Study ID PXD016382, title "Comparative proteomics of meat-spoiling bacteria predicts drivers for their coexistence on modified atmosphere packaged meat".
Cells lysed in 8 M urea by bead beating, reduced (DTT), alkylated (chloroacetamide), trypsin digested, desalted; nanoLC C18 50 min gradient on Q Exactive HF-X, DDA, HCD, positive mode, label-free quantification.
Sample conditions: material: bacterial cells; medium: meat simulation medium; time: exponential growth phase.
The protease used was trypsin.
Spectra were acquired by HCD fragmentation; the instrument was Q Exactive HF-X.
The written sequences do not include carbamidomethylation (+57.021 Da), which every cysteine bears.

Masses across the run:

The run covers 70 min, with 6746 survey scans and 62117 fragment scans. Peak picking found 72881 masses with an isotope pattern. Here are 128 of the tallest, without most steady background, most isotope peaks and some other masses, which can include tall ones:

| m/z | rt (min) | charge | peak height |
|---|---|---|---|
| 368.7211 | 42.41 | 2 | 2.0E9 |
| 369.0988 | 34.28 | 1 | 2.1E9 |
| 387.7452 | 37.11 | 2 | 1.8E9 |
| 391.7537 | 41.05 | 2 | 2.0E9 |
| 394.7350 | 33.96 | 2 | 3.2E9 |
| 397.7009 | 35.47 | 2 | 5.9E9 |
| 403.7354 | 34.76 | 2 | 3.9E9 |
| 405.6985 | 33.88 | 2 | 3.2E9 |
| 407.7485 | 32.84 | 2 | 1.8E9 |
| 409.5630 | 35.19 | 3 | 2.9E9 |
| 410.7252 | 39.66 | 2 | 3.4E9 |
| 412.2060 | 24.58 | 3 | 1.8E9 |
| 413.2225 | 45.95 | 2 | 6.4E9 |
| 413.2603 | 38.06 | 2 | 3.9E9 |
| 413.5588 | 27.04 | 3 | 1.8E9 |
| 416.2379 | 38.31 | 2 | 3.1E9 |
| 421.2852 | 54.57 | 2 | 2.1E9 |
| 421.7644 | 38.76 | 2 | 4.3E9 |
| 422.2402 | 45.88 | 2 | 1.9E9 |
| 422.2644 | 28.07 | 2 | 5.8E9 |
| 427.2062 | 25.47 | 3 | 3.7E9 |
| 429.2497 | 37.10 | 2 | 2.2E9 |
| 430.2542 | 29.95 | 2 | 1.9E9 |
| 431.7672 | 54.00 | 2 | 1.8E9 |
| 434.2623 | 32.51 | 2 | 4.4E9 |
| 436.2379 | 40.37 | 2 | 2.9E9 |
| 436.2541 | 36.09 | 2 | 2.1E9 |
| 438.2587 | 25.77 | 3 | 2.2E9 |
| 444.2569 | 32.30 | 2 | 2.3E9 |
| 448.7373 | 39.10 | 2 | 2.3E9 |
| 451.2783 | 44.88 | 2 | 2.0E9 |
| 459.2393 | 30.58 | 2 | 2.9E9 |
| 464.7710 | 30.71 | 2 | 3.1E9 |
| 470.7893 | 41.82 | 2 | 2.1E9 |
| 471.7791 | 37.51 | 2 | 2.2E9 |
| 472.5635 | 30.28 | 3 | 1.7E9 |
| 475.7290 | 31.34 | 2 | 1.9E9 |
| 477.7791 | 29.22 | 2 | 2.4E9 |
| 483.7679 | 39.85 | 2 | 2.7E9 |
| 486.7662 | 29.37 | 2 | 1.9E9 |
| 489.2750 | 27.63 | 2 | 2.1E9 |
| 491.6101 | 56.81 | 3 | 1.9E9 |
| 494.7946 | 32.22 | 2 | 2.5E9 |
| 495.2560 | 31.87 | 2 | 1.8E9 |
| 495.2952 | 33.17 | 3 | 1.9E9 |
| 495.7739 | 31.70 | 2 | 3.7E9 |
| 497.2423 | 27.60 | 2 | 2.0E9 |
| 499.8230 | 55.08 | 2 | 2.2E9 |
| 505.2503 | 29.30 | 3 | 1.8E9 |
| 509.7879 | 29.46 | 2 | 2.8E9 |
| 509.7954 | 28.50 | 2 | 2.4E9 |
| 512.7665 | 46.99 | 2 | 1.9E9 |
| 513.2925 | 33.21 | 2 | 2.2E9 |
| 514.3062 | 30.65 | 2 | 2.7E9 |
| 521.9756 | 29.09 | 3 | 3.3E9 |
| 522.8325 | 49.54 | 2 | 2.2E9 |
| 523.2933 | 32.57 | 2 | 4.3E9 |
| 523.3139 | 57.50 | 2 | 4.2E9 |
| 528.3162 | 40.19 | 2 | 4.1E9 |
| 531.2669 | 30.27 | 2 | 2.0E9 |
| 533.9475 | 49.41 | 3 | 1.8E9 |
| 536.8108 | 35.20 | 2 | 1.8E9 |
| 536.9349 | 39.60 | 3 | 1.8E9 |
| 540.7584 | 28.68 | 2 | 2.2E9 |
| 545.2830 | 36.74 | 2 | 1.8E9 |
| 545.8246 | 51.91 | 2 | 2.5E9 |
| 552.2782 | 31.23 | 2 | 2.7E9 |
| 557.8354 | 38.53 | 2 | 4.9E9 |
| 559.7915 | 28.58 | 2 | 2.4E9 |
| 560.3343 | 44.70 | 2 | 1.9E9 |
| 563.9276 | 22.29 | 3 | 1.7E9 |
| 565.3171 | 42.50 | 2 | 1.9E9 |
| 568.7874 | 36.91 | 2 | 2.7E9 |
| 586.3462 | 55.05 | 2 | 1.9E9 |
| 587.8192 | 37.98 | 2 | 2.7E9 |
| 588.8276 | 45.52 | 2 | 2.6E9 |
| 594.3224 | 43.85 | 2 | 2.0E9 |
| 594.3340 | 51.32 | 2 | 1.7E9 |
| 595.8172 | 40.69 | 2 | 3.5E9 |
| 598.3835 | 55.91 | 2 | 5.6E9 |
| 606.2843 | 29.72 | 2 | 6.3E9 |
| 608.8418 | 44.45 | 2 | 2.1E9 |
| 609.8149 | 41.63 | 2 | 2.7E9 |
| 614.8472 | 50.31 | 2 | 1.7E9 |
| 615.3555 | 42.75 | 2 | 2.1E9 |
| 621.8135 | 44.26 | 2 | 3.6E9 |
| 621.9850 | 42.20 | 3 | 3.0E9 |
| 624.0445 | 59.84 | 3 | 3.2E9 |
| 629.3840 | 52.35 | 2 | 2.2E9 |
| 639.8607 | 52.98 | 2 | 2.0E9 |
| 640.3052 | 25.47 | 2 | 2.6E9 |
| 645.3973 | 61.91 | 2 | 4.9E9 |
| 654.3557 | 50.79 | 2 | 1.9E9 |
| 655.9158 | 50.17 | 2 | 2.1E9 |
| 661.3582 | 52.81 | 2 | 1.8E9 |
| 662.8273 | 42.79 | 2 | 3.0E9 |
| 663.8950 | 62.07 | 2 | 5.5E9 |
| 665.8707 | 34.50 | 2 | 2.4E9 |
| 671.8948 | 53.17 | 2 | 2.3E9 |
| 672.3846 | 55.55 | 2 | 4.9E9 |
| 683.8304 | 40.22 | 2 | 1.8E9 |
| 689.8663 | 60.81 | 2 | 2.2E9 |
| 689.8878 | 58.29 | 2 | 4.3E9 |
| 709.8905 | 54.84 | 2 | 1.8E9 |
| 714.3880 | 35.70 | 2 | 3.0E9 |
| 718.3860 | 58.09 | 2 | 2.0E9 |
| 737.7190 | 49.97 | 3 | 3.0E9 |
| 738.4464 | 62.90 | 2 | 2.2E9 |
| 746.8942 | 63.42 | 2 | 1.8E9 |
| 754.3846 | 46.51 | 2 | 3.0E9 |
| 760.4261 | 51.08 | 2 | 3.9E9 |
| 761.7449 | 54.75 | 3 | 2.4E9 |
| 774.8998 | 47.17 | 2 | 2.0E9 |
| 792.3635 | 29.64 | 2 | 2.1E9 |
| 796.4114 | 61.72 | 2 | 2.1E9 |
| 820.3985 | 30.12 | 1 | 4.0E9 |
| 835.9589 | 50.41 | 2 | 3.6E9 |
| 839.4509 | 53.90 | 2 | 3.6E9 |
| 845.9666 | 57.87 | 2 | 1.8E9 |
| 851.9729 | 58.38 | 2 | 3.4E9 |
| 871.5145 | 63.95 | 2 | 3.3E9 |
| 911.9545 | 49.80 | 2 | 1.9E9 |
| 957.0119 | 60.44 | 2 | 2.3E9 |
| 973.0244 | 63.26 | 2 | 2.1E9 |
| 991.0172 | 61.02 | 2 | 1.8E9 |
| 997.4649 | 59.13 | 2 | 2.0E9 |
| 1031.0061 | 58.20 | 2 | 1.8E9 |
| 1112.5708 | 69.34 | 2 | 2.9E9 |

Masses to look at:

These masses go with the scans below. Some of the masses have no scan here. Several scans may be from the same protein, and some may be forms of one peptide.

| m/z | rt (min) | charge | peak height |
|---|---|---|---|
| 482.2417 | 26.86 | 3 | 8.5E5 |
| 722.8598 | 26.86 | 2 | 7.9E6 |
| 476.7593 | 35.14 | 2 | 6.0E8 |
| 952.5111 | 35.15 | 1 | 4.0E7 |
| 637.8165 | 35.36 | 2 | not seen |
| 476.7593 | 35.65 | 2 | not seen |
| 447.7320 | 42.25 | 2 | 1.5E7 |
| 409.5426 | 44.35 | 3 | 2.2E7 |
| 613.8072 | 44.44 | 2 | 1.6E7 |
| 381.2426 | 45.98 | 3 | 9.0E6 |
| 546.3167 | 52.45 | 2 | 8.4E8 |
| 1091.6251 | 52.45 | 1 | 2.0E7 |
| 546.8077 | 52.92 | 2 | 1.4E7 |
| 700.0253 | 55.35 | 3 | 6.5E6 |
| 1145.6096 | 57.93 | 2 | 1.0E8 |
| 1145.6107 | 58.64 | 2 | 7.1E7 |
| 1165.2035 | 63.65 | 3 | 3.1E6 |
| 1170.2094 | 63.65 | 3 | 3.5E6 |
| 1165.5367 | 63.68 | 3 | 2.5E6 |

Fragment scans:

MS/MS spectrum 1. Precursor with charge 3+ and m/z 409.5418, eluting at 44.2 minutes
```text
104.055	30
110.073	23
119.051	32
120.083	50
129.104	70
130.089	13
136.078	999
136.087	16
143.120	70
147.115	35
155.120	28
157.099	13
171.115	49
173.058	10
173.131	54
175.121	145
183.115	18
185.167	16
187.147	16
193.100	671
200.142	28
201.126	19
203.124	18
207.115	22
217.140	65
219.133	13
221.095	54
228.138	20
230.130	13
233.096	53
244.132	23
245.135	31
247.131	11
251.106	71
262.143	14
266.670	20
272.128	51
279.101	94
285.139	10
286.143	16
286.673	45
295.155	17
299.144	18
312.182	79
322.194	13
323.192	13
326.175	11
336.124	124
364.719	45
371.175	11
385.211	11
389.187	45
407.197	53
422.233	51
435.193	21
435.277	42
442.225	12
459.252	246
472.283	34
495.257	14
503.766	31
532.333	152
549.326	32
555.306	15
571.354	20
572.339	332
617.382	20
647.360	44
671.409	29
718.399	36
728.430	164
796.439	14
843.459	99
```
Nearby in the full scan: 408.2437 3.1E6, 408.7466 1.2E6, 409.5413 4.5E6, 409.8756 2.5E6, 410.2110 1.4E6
What each peak is: y1 175.121, y2 312.182, y3 459.252, y3++ 230.130, y4 572.339, y4++ 286.673, y5 671.409, y6 728.430, y6++ 364.719, y7 843.459, y7++ 422.233, y8++ 503.766, b2 221.095, y2-NH3 295.155, y3-NH3 442.225, y4-NH3 555.306, y8-NH3++ 495.257, a2 193.100, int. GV-CO 129.104, int. GV 157.099, int. DG 173.058, int. YD-CO 251.106, int. DGV 272.128, int. YD 279.101, int. FH 285.139, int. YDG 336.124, int. DGVI 385.211, int. YDGV 435.193, immonium H 110.073, immonium F 120.083, immonium Y 136.078
Peptide call: GYYDGVIFHR
P(correct): 99%
Protein: Peptidyl-prolyl cis-trans isomerase (CKN69_05290, A0A2R8A264)
Likely also present: VADPFLR/2 at m/z 409.24, with b2 171.115, b3 286.143, y3 435.277, y4 532.333, y5 647.360, y6 718.399

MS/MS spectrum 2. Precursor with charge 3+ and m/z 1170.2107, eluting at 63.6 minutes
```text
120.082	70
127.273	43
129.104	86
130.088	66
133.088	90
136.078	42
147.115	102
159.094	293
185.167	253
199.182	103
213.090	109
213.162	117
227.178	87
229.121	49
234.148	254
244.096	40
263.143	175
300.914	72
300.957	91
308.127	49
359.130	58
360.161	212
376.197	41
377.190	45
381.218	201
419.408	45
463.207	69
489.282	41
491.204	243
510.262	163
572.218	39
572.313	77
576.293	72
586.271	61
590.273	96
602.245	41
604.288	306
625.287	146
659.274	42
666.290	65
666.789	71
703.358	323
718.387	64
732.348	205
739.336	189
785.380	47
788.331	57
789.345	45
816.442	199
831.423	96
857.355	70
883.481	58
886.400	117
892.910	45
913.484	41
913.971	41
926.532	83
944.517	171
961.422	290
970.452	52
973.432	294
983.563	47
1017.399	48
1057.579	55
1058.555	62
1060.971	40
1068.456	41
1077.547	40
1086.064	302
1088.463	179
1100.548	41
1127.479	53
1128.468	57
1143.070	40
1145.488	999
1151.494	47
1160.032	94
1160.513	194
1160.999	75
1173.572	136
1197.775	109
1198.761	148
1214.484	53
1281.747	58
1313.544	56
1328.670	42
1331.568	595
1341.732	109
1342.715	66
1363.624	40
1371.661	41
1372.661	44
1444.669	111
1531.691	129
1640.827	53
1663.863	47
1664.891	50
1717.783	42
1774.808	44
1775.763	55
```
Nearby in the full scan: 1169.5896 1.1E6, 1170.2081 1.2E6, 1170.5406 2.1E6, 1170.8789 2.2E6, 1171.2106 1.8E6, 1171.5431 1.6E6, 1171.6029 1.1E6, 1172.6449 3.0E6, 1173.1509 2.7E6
What each peak is: y1 147.115, y2 234.148, y3 381.218, y4 510.262, y5 625.287, y6 739.336, y7 886.400, y8 973.432, y9 1088.463, y10 1145.488, y11 1331.568, y11++ 666.290, y12 1444.669, y13 1531.691, y17++ 961.422, b2 213.162, b5 572.313, b6 703.358, b7 816.442, b10 1058.555, b11 1173.572, y1-H2O 129.104, y1-NH3 130.088, y10-H2O 1127.479, y10-NH3 1128.468, y11-H2O 1313.544, a2 185.167, int. PD 213.090, int. GGE 244.096, int. PDF 360.161, int. PDFM 491.204, int. PDFMI 604.288, int. PDFMIQ 732.348, immonium F 120.082, immonium W 159.094, y11++ M+1 666.789
Peptide call: VIPDFMIQGGDPTGTGM[+15.9949]GGESLWGDSFNDEFSK at M+1
P(correct): 90%
Protein: Peptidyl-prolyl cis-trans isomerase (CKN69_05290, A0A2R8A264)

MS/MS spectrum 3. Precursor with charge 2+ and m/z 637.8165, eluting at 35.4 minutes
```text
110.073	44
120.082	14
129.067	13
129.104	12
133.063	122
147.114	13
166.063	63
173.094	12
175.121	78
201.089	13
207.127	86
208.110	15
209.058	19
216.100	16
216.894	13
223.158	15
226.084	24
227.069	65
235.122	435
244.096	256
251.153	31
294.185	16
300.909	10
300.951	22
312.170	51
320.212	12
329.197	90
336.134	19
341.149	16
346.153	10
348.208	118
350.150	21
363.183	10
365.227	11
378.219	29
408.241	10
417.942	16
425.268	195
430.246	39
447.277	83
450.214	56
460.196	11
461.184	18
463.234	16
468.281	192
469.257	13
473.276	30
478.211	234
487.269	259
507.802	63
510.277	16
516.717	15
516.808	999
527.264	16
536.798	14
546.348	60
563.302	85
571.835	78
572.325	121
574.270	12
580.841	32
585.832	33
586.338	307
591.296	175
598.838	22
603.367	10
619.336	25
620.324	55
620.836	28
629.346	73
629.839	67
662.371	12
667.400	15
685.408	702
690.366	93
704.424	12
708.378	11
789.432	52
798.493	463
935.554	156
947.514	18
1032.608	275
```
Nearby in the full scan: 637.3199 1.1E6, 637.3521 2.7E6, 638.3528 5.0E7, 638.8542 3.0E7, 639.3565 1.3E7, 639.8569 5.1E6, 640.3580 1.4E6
What each peak is: none
Peptide call: no confident match

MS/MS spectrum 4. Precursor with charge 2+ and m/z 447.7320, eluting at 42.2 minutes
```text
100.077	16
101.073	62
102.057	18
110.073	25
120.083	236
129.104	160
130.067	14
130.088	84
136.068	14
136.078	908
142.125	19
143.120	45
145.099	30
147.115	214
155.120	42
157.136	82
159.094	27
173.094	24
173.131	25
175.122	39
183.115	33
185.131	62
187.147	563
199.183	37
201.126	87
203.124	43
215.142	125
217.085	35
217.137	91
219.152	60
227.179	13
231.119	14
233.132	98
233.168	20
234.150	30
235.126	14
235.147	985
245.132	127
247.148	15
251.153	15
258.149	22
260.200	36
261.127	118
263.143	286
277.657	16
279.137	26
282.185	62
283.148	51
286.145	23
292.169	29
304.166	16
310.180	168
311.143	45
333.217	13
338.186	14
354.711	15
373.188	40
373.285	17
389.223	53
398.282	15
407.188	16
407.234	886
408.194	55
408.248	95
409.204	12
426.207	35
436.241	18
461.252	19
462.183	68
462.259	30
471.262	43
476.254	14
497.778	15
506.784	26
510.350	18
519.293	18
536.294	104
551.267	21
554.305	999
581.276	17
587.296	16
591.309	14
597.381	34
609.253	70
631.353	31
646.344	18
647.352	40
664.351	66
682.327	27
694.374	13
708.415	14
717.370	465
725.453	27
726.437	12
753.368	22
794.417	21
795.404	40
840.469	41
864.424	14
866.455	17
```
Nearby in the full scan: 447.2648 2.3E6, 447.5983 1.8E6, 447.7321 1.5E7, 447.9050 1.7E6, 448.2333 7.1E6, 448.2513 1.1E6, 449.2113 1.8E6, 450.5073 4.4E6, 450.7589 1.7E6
What each peak is: none
Peptide call: not identified

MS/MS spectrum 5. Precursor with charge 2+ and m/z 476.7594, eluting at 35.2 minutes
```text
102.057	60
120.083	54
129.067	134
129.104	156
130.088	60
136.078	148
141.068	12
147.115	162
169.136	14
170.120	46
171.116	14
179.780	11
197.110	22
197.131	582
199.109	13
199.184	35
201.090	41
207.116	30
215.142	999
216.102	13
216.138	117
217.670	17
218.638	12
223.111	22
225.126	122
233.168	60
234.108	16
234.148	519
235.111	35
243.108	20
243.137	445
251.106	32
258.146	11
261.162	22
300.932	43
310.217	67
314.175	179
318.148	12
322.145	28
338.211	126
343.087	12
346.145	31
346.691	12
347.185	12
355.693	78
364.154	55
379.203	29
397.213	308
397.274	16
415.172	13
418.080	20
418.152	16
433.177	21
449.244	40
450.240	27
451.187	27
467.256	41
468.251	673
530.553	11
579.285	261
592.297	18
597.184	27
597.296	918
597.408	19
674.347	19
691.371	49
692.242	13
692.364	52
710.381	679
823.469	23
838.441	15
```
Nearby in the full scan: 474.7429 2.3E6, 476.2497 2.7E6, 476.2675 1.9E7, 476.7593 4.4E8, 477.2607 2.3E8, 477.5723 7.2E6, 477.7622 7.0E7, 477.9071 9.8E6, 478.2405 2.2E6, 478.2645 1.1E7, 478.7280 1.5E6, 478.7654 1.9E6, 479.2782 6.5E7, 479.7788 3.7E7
What each peak is: y1 147.115, y2 234.148, y3 397.213, y4 468.251, y5 597.296, y6 710.381, y6++ 355.693, y7 823.469, b2 243.137, y1-H2O 129.104, y1-NH3 130.088, y2-H2O 216.138, y3-H2O 379.203, y4-H2O 450.240, y5-H2O 579.285, y6-H2O 692.364, y6-H2O++ 346.691, b2-H2O 225.126, b3-H2O 338.211, b4-H2O 467.256, a1 102.057, a2 215.142, int. EA 201.090, int. AY-CO 207.116, int. YS-CO 223.111, int. AY 235.111, int. YS 251.106, int. IEA 314.175, int. AYS 322.145, int. EAY-H2O 346.145, int. EAY 364.154, int. EAYS 451.187, immonium Y 136.078
Peptide call: EIIEAYSK
P(correct): 99%
Protein: Peptidyl-prolyl cis-trans isomerase (CKN69_05290, A0A2R8A264)

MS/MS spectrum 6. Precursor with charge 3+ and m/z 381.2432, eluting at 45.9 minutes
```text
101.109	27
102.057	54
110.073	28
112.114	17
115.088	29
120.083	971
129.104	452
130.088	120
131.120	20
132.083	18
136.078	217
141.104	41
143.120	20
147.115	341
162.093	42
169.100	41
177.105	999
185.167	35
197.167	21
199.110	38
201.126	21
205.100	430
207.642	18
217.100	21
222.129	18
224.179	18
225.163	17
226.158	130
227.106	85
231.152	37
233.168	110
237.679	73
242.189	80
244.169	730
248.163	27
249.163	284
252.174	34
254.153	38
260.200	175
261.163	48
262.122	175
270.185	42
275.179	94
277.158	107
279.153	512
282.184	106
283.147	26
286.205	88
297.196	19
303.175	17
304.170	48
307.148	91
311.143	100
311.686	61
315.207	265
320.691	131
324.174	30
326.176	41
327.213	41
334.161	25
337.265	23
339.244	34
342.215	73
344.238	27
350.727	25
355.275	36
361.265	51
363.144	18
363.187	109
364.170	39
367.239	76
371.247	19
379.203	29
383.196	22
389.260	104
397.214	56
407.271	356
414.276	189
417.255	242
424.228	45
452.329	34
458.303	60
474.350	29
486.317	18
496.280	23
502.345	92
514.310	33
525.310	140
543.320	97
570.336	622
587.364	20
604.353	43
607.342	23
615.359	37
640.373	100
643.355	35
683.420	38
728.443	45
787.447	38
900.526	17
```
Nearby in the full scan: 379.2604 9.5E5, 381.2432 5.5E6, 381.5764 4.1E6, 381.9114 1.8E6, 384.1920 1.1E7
What each peak is: y1 147.115, y2 244.169, y3 315.207, y4 414.276, y4++ 207.642, y5 543.320, y6 640.373, y6++ 320.691, y7 787.447, y8 900.526, b2 242.189, b3 355.275, b4 502.345, b6 728.443, y1-H2O 129.104, y1-NH3 130.088, y2-H2O 226.158, y3-H2O 297.196, y5-H2O 525.310, y6-H2O++ 311.686, b2-H2O 224.179, b2-NH3 225.163, b3-H2O 337.265, a4 474.350, int. PEV 326.176, int. KLF 389.260, int. PEVA 397.214, int. KLFP 486.317, immonium K 101.109, immonium E 102.057, immonium F 120.083
Peptide call: IKLFPEVAPK
P(correct): 99%
Protein: Peptidyl-prolyl cis-trans isomerase (CKN69_05290, A0A2R8A264)

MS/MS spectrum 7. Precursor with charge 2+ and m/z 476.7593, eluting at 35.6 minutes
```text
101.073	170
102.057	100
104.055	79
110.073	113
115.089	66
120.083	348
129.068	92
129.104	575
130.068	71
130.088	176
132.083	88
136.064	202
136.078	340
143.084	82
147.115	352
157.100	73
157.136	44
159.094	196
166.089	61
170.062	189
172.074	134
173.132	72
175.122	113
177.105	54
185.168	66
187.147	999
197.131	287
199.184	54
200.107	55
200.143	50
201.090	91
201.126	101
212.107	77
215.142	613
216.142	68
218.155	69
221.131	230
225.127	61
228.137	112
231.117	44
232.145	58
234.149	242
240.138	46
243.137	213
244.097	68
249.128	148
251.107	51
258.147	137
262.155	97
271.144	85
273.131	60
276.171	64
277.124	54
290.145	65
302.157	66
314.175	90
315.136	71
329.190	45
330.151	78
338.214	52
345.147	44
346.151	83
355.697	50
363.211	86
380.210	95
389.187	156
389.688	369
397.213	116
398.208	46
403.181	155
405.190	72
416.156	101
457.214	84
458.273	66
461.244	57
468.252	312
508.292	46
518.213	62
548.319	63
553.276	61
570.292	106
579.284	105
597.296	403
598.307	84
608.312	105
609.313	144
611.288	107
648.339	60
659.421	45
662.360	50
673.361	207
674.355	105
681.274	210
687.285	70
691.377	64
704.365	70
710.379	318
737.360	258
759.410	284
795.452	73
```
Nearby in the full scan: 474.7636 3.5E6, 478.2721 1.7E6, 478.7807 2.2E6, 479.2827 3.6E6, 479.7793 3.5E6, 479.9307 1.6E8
Same precursor as scan 5 and at about the same time. Shared peaks include that scan's b2, y1, y2, y3, y4, y5, y6 and y6++.
What each peak is: y1 147.115, y2 234.149, y3 397.213, y4 468.252, y5 597.296, y6 710.379, y6++ 355.697, b2 243.137, y1-H2O 129.104, y1-NH3 130.088, y5-H2O 579.284, y5-H2O++ 290.145, b2-H2O 225.127, b3-H2O 338.214, a1 102.057, a2 215.142, int. IEA 314.175, immonium Y 136.078
Peptide call: EIIEAYSK
P(correct): 99%
Protein: Peptidyl-prolyl cis-trans isomerase (CKN69_05290, A0A2R8A264)

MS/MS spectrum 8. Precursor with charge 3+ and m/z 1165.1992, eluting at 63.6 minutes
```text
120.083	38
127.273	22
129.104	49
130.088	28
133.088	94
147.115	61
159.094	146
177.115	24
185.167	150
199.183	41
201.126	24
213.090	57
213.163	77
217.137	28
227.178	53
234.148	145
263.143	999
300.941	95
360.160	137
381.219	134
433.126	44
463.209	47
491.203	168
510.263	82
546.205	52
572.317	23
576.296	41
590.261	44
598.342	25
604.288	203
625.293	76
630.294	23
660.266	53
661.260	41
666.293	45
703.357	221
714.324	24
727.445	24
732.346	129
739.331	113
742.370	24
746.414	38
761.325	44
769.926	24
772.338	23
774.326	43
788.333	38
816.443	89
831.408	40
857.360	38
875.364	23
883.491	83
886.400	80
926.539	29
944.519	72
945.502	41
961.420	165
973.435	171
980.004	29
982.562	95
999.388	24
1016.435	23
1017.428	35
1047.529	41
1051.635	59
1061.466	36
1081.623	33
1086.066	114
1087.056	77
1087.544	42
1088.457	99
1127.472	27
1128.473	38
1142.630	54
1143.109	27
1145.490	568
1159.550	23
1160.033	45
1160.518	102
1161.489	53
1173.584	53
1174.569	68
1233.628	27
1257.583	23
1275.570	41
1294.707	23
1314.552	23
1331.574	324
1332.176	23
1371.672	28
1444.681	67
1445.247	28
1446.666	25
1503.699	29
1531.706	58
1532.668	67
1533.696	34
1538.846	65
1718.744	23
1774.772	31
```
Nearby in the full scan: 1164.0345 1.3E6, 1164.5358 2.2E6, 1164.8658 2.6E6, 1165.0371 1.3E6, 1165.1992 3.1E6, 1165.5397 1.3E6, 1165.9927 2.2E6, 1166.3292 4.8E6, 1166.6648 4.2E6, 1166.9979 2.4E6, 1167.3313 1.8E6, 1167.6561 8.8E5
What each peak is: y1 147.115, y2 234.148, y3 381.219, y4 510.263, y5 625.293, y6 739.331, y7 886.400, y8 973.435, y9 1088.457, y10 1145.490, y11 1331.574, y11++ 666.293, y13 1531.706, y16 1774.772, y30+++ 1061.466, b2 213.163, b5 572.317, b6 703.357, b7 816.443, b8 944.519, b11 1173.584, b13 1371.672, y1-H2O 129.104, y1-NH3 130.088, y10-H2O 1127.472, y10-NH3 1128.473, y11-NH3 1314.552, y12-NH3++ 714.324, a2 185.167, int. PDF 360.160, int. PDFM 491.203, int. PDFMI 604.288, int. PDFMIQ 732.346, immonium F 120.083, immonium W 159.094
Peptide call: VIPDFMIQGGDPTGTGMGGESLWGDSFNDEFSK at M+2
P(correct): 85%
Alternative assignments: VIPDFMIQ[+0.9840]GGDPTGTGMGGESLWGDSFNDEFSK at M+1 (10%)
Protein: Peptidyl-prolyl cis-trans isomerase (CKN69_05290, A0A2R8A264)

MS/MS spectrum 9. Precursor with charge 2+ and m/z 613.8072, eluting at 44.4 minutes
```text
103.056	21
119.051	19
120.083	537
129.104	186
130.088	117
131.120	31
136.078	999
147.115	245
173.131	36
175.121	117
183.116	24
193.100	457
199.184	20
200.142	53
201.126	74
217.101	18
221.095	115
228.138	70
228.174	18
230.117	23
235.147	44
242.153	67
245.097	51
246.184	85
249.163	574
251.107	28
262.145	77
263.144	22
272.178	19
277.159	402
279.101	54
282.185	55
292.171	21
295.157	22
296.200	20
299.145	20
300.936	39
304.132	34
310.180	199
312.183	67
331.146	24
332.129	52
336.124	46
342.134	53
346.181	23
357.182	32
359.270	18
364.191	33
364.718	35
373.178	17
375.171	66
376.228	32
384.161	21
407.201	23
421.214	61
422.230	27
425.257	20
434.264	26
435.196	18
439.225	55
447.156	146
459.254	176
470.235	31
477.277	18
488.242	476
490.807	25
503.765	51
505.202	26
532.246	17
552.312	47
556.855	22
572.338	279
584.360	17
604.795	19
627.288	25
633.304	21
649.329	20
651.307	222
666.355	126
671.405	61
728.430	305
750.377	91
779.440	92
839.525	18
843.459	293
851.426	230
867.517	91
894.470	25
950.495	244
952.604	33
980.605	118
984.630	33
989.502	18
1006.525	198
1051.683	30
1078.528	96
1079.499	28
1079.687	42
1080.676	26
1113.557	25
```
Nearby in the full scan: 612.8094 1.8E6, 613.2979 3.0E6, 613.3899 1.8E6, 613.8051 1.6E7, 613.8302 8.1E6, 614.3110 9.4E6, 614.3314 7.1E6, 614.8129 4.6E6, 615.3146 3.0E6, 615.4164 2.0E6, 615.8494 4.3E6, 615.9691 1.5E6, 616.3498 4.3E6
Same neutral mass as scan 1, at another charge and at about the same time. Shared peaks include that scan's y3, y4, y5, y6, y6++, y7, y7++ and y8++.
What each peak is: y1 175.121, y2 312.183, y3 459.254, y4 572.338, y5 671.405, y6 728.430, y6++ 364.718, y7 843.459, y7++ 422.230, y8 1006.525, y8++ 503.765, b2 221.095, b3 384.161, y2-NH3 295.157, y8-NH3 989.502, a2 193.100, int. YDG 336.124, int. YDGV 435.196, immonium F 120.083, immonium Y 136.078
Peptide call: GYYDGVIFHR
P(correct): 99%
Protein: Peptidyl-prolyl cis-trans isomerase (CKN69_05290, A0A2R8A264)
Likely also present: LYVTVYPEDK/2 at m/z 613.83, with y1 147.115, y2 262.145, b2 277.159, b3 376.228, b4 477.277, y4 488.242, y5 651.307, y6 750.377, y7 851.426, y8 950.495, y9 1113.557

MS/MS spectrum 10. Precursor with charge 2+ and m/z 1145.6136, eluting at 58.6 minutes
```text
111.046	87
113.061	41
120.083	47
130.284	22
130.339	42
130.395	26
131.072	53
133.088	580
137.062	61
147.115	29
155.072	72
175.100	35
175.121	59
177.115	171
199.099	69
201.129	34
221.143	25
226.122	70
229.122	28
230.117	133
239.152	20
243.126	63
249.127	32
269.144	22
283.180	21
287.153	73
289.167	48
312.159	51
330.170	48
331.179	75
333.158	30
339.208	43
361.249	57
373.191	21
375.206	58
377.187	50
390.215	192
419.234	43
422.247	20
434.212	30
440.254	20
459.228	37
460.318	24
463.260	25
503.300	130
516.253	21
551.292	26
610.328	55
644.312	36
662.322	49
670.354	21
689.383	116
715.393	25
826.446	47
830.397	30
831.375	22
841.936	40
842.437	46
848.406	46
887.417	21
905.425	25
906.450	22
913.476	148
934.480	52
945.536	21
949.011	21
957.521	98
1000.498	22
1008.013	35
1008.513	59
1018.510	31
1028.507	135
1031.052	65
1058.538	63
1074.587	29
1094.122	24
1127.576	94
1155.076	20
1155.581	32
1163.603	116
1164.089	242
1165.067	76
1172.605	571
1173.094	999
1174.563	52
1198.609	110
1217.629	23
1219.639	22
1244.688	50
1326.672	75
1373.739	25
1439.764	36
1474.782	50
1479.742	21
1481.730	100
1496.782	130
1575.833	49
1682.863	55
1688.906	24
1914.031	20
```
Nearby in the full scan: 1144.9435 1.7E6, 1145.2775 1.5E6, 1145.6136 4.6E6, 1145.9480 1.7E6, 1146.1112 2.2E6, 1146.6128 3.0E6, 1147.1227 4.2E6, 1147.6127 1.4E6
What each peak is: y1 147.115, y3 361.249, y4 460.318, y8 945.536, y9 1074.587, y11 1244.688, y12 1373.739, y13 1474.782, y14 1575.833, y15 1688.906, y17 1914.031, y17++ 957.521, y18++ 1031.052, b2 230.117, b3 377.187, b6 715.393, y17-NH3++ 949.011, immonium F 120.083
Peptide call: TQFPQLTTEVAENEELVTLK
P(correct): 99%
Protein: Peptidyl-prolyl cis-trans isomerase (CKN69_05290, A0A2R8A264)

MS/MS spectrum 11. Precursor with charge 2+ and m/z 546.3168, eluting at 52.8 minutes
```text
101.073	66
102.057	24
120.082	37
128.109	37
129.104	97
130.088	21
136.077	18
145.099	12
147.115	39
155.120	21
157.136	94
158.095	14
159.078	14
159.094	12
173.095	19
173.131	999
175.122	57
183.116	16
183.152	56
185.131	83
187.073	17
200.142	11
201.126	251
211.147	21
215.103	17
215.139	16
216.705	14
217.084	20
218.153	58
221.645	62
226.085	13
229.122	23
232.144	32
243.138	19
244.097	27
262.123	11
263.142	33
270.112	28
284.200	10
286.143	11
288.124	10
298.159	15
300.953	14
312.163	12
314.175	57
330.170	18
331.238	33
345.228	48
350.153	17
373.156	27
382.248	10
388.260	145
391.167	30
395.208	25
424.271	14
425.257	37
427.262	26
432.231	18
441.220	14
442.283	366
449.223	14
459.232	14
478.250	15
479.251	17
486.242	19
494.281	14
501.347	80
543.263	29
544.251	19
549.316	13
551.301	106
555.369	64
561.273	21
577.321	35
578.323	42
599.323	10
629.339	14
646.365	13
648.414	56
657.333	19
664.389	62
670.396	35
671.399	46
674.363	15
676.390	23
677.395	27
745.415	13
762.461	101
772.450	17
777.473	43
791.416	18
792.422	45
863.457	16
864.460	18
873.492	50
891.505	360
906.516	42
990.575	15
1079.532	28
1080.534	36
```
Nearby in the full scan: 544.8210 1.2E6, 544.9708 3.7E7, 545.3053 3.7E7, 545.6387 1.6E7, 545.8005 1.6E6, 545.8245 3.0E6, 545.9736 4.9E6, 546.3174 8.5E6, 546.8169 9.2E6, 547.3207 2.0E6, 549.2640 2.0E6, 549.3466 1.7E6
What each peak is: y1 147.115, y2 218.153, y3 331.238, y4 388.260, y5 501.347, y6 648.414, y7 762.461, y8 891.505, y9 990.575, b2 201.126, b3 330.170, y1-H2O 129.104, y1-NH3 130.088, y2-H2O 200.142, y8-H2O 873.492, b2-H2O 183.116, b3-H2O 312.163, a2 173.131, int. LA-CO 157.136, int. LA 185.131, int. EN-H2O 226.085, int. VE 229.122, int. EN 244.097, int. NF 262.123, int. LGL 284.200, int. ENF-H2O 373.156, int. ENF 391.167, int. NFLG 432.231, immonium E 102.057, immonium F 120.082
Peptide call: TVENFLGLAK
P(correct): 99%
Protein: Peptidyl-prolyl cis-trans isomerase (CKN69_05290, A0A2R8A264)
Likely also present: KWYVVDATDIPLGR/3 at m/z 544.97, with y1 175.122, y2 232.144, y3 345.228, y4 442.283, b3 478.250, y5 555.369, b4 577.321, y6 670.396, b5 676.390, b6 791.416

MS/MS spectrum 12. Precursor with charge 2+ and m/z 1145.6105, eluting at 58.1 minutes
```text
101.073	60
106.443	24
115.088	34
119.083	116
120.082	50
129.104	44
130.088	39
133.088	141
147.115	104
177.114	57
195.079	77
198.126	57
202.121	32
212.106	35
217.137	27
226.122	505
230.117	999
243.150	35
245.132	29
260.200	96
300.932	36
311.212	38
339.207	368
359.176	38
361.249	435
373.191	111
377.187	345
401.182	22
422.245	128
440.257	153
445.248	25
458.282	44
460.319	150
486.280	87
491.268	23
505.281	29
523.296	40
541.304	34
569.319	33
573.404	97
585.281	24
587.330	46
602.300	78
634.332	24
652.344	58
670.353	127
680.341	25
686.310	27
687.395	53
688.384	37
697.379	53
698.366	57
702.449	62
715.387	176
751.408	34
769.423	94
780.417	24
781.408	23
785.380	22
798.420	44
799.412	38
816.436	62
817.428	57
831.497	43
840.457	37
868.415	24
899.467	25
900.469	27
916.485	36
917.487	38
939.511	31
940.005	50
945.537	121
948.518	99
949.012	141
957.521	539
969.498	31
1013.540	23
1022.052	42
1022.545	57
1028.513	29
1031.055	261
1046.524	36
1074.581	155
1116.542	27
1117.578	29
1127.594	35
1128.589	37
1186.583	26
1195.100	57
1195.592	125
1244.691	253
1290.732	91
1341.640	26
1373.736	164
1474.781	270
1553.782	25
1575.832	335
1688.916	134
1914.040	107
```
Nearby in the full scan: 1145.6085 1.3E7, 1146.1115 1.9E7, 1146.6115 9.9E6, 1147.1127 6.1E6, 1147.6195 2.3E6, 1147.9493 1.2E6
The same precursor as scan 10 and at about the same time. Recurring here: scan 10's y11, y12, y13, y14, y15, y17, y17++ and y18++.
What each peak is: y1 147.115, y2 260.200, y3 361.249, y4 460.319, y5 573.404, y6 702.449, y7 831.497, y8 945.537, y9 1074.581, y11 1244.691, y12 1373.736, y13 1474.781, y14 1575.832, y15 1688.916, y17 1914.040, y17++ 957.521, y18++ 1031.055, b2 230.117, b3 377.187, b5 602.300, b6 715.387, b7 816.436, b8 917.487, b9 1046.524, y1-H2O 129.104, y1-NH3 130.088, y10-NH3 1128.589, y17-H2O++ 948.518, y17-NH3++ 949.012, y18-H2O++ 1022.052, y18-NH3++ 1022.545, b2-H2O 212.106, b3-H2O 359.176, b6-H2O 697.379, b6-NH3 698.366, b7-H2O 798.420, b7-NH3 799.412, b8-H2O 899.467, b9-H2O 1028.513, b10-H2O 1127.594, a2 202.121, a6 687.395, int. PQ-CO 198.126, int. FP-CO 217.137, int. PQ 226.122, int. FP 245.132, int. PQL 339.207, int. QFP 373.191, int. PQLT 440.257, int. FPQL 486.280, int. PQLTT 541.304, int. PQLTTE 670.353, immonium Q 101.073, immonium F 120.082, b8-H2O M+1 900.469
Peptide call: TQFPQLTTEVAENEELVTLK
P(correct): 99%
Protein: Peptidyl-prolyl cis-trans isomerase (CKN69_05290, A0A2R8A264)

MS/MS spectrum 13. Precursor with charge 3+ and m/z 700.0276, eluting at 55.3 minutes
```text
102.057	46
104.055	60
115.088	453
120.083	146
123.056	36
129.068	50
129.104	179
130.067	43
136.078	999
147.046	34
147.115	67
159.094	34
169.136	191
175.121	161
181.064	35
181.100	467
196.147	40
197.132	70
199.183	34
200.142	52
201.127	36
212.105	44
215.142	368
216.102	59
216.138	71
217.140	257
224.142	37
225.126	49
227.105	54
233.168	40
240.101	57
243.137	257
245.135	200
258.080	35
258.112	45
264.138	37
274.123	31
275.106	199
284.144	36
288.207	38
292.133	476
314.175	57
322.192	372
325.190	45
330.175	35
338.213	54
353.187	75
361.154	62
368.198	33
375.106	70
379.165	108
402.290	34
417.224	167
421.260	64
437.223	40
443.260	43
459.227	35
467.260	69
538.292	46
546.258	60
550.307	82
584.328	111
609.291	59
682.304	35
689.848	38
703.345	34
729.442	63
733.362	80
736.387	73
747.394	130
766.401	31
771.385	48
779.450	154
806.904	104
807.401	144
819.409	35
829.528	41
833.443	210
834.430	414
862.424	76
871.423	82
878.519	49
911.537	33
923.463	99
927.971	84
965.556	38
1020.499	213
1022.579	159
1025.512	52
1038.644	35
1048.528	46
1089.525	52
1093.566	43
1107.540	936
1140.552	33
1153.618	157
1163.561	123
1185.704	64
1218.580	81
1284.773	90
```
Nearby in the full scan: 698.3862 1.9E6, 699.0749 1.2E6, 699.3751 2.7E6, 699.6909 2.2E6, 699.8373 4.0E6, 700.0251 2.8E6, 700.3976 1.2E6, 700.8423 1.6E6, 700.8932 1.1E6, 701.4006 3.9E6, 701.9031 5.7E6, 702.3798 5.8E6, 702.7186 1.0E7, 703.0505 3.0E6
What each peak is: y1 175.121, y2 322.192, y3 437.223, y4 550.307, y5 736.387, y6 833.443, y6++ 417.224, y9 1048.528, y12++ 689.848, y13++ 771.385, y14++ 806.904, y15++ 871.423, y16++ 927.971, b2 243.137, y15-H2O++ 862.424, b2-H2O 225.126, b3-H2O 338.213, b4-H2O 467.260, b5-H2O 538.292, b10-NH3 1089.525, a1 102.057, a2 215.142, int. GGT 216.102, int. IEA 314.175, immonium F 120.083, immonium Y 136.078, immonium W 159.094, y14++ M+1 807.401
Peptide call: EIIEAYSKN[+0.9840]GGTPWLDFR at M+1
P(correct): 90%
Protein: Peptidyl-prolyl cis-trans isomerase (CKN69_05290, A0A2R8A264)

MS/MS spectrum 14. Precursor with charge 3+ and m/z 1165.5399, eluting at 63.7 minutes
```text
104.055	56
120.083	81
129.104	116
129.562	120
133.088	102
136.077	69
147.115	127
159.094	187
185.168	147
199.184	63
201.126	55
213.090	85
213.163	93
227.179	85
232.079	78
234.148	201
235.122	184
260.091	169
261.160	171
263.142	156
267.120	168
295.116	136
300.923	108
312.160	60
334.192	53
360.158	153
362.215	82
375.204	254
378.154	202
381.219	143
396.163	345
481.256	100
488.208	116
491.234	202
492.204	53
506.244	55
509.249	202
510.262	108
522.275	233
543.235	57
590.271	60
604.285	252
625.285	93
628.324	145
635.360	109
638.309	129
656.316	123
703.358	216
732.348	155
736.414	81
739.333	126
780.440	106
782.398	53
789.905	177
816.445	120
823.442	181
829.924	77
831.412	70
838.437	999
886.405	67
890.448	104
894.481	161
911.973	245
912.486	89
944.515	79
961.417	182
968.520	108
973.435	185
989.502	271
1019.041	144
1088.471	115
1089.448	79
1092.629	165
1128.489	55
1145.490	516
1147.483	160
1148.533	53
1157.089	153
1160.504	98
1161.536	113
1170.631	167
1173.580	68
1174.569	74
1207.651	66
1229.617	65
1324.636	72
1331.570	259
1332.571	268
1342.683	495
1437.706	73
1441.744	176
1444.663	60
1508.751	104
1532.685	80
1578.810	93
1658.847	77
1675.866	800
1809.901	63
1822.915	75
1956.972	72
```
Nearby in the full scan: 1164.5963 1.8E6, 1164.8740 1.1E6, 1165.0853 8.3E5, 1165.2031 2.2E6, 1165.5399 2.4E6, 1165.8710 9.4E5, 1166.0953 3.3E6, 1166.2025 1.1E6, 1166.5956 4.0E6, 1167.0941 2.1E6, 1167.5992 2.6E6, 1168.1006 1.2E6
What each peak is: y1 147.115, y2 234.148, y3 381.219, y4 510.262, y5 625.285, y6 739.333, y7 886.405, y8 973.435, y9 1088.471, y10 1145.490, y11 1331.570, y12 1444.663, b2 213.163, b6 703.358, b7 816.445, b8 944.515, b11 1173.580, y1-H2O 129.104, a2 185.168, int. GDS 260.091, int. PDF 360.158, int. PDFMI 604.285, int. PDFMIQ 732.348, immonium M 104.055, immonium F 120.083, immonium W 159.094, y11 M+1 1332.571
Peptide call: VIPDFMIQGGDPTGTGMGGESLWGDSFNDEFSK at M+3
P(correct): 99%
Protein: Peptidyl-prolyl cis-trans isomerase (CKN69_05290, A0A2R8A264)

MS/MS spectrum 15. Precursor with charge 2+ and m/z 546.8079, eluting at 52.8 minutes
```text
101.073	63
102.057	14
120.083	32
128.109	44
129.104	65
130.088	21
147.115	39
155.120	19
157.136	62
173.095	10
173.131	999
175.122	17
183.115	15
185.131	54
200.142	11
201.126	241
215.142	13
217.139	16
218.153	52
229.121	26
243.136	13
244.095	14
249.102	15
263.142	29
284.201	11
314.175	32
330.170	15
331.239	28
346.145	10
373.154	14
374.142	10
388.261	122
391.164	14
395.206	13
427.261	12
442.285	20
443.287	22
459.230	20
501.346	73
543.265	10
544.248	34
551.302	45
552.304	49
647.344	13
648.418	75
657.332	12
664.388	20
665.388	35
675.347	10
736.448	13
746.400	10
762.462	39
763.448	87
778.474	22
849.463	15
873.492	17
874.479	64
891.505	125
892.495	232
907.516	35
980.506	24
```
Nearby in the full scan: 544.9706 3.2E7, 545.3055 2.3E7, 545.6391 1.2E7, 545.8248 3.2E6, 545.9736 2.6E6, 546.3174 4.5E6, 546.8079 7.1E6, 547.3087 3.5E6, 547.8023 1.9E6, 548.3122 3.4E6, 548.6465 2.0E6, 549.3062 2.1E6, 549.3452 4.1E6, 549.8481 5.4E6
Relative to scan 11, the neutral mass is about 0.98 Da heavier. Shared peaks include scan 11's b2, b3, y1, y2, y3, y4, y5 and y6. Moved by the same mass: scan 11's y7 to 763.448, y8 to 892.495.
What each peak is: y1 147.115, y2 218.153, y3 331.239, y4 388.261, y5 501.346, y6 648.418, y7 763.448, y8 892.495, b2 201.126, b3 330.170, y1-H2O 129.104, y1-NH3 130.088, y2-H2O 200.142, y8-H2O 874.479, b2-H2O 183.115, a2 173.131, int. LA-CO 157.136, int. LA 185.131, int. VE 229.121, int. LGL 284.201, immonium E 102.057, immonium F 120.083
Peptide call: TVEN[+0.9840]FLGLAK
P(correct): 98%
Protein: Peptidyl-prolyl cis-trans isomerase (CKN69_05290, A0A2R8A264)

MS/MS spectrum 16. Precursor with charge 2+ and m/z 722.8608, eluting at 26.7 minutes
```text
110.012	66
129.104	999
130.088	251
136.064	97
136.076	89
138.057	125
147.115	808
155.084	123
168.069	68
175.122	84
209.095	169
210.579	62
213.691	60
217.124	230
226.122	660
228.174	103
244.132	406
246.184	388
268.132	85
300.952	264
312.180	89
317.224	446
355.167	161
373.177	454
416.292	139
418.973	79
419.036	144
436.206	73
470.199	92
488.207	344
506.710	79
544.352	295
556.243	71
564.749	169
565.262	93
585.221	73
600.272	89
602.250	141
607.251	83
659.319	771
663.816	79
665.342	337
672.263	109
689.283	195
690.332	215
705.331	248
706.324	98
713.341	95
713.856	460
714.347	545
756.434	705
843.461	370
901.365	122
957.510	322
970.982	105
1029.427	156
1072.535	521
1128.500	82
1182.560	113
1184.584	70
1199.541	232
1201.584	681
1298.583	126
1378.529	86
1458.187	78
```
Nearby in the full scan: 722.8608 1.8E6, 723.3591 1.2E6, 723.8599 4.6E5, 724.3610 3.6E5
What each peak is: y1 147.115, y2 246.184, y3 317.224, y4 416.292, y5 544.352, y7 756.434, y8 843.461, y9 957.510, y10 1072.535, y11 1201.584, y12++ 665.342, b2 244.132, b3 373.177, b4 488.207, b5 602.250, b6 689.283, b8 901.365, b9 1029.427, b10 1128.500, b10++ 564.749, b11 1199.541, b11++ 600.272, y1-H2O 129.104, y1-NH3 130.088, y2-H2O 228.174, b2-H2O 226.122, b3-H2O 355.167, b4-H2O 470.199, b5-NH3 585.221, b6-NH3 672.263, b10-NH3++ 556.243, precursor-H2O++ 713.856, precursor-NH3++ 714.347
Peptide call: DKEDNSPDQVAVK
P(correct): 99%
Protein: NusG domain II-containing protein (MX635_01845, A0A2R8A3E2)

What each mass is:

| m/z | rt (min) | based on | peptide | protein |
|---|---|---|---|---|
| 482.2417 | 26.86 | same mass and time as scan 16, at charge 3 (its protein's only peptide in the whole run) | DKEDNSPDQVAVK | NusG domain II-containing protein (A0A2R8A3E2) (rests on one peptide) |
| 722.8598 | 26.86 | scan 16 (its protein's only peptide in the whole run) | DKEDNSPDQVAVK | NusG domain II-containing protein (A0A2R8A3E2) (rests on one peptide) |
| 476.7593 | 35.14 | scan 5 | EIIEAYSK | Peptidyl-prolyl cis-trans isomerase (A0A2R8A264) |
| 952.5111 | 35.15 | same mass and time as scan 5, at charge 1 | EIIEAYSK | Peptidyl-prolyl cis-trans isomerase (A0A2R8A264) |
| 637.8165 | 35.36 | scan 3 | unlabelled | - |
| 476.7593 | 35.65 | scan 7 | EIIEAYSK | Peptidyl-prolyl cis-trans isomerase (A0A2R8A264) |
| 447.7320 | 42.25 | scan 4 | unlabelled | - |
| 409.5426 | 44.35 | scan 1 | GYYDGVIFHR | Peptidyl-prolyl cis-trans isomerase (A0A2R8A264) |
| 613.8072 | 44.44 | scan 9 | GYYDGVIFHR | Peptidyl-prolyl cis-trans isomerase (A0A2R8A264) |
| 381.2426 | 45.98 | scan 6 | IKLFPEVAPK | Peptidyl-prolyl cis-trans isomerase (A0A2R8A264) |
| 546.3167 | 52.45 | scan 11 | TVENFLGLAK | Peptidyl-prolyl cis-trans isomerase (A0A2R8A264) |
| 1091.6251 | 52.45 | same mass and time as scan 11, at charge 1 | TVENFLGLAK | Peptidyl-prolyl cis-trans isomerase (A0A2R8A264) |
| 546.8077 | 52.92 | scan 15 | TVEN[+0.9840]FLGLAK | Peptidyl-prolyl cis-trans isomerase (A0A2R8A264) |
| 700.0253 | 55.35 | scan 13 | EIIEAYSKN[+0.9840]GGTPWLDFR at M+1 | Peptidyl-prolyl cis-trans isomerase (A0A2R8A264) |
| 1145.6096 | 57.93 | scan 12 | TQFPQLTTEVAENEELVTLK | Peptidyl-prolyl cis-trans isomerase (A0A2R8A264) |
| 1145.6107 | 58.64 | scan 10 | TQFPQLTTEVAENEELVTLK | Peptidyl-prolyl cis-trans isomerase (A0A2R8A264) |
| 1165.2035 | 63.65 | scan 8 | VIPDFMIQGGDPTGTGMGGESLWGDSFNDEFSK at M+2 | Peptidyl-prolyl cis-trans isomerase (A0A2R8A264) |
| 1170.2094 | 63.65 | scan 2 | VIPDFMIQGGDPTGTGM[+15.9949]GGESLWGDSFNDEFSK at M+1 | Peptidyl-prolyl cis-trans isomerase (A0A2R8A264) |
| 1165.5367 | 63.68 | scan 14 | VIPDFMIQGGDPTGTGMGGESLWGDSFNDEFSK at M+3 | Peptidyl-prolyl cis-trans isomerase (A0A2R8A264) |

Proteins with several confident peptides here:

- Scans 1, 2, 5, 6, 7, 8, 9, 10, 11, 12, 13, 14 and 15: 7 peptides of Peptidyl-prolyl cis-trans isomerase (CKN69_05290, A0A2R8A264). These scans cover residues 2-21, 29-48, 50-92 and 139-156 of its 196 residues.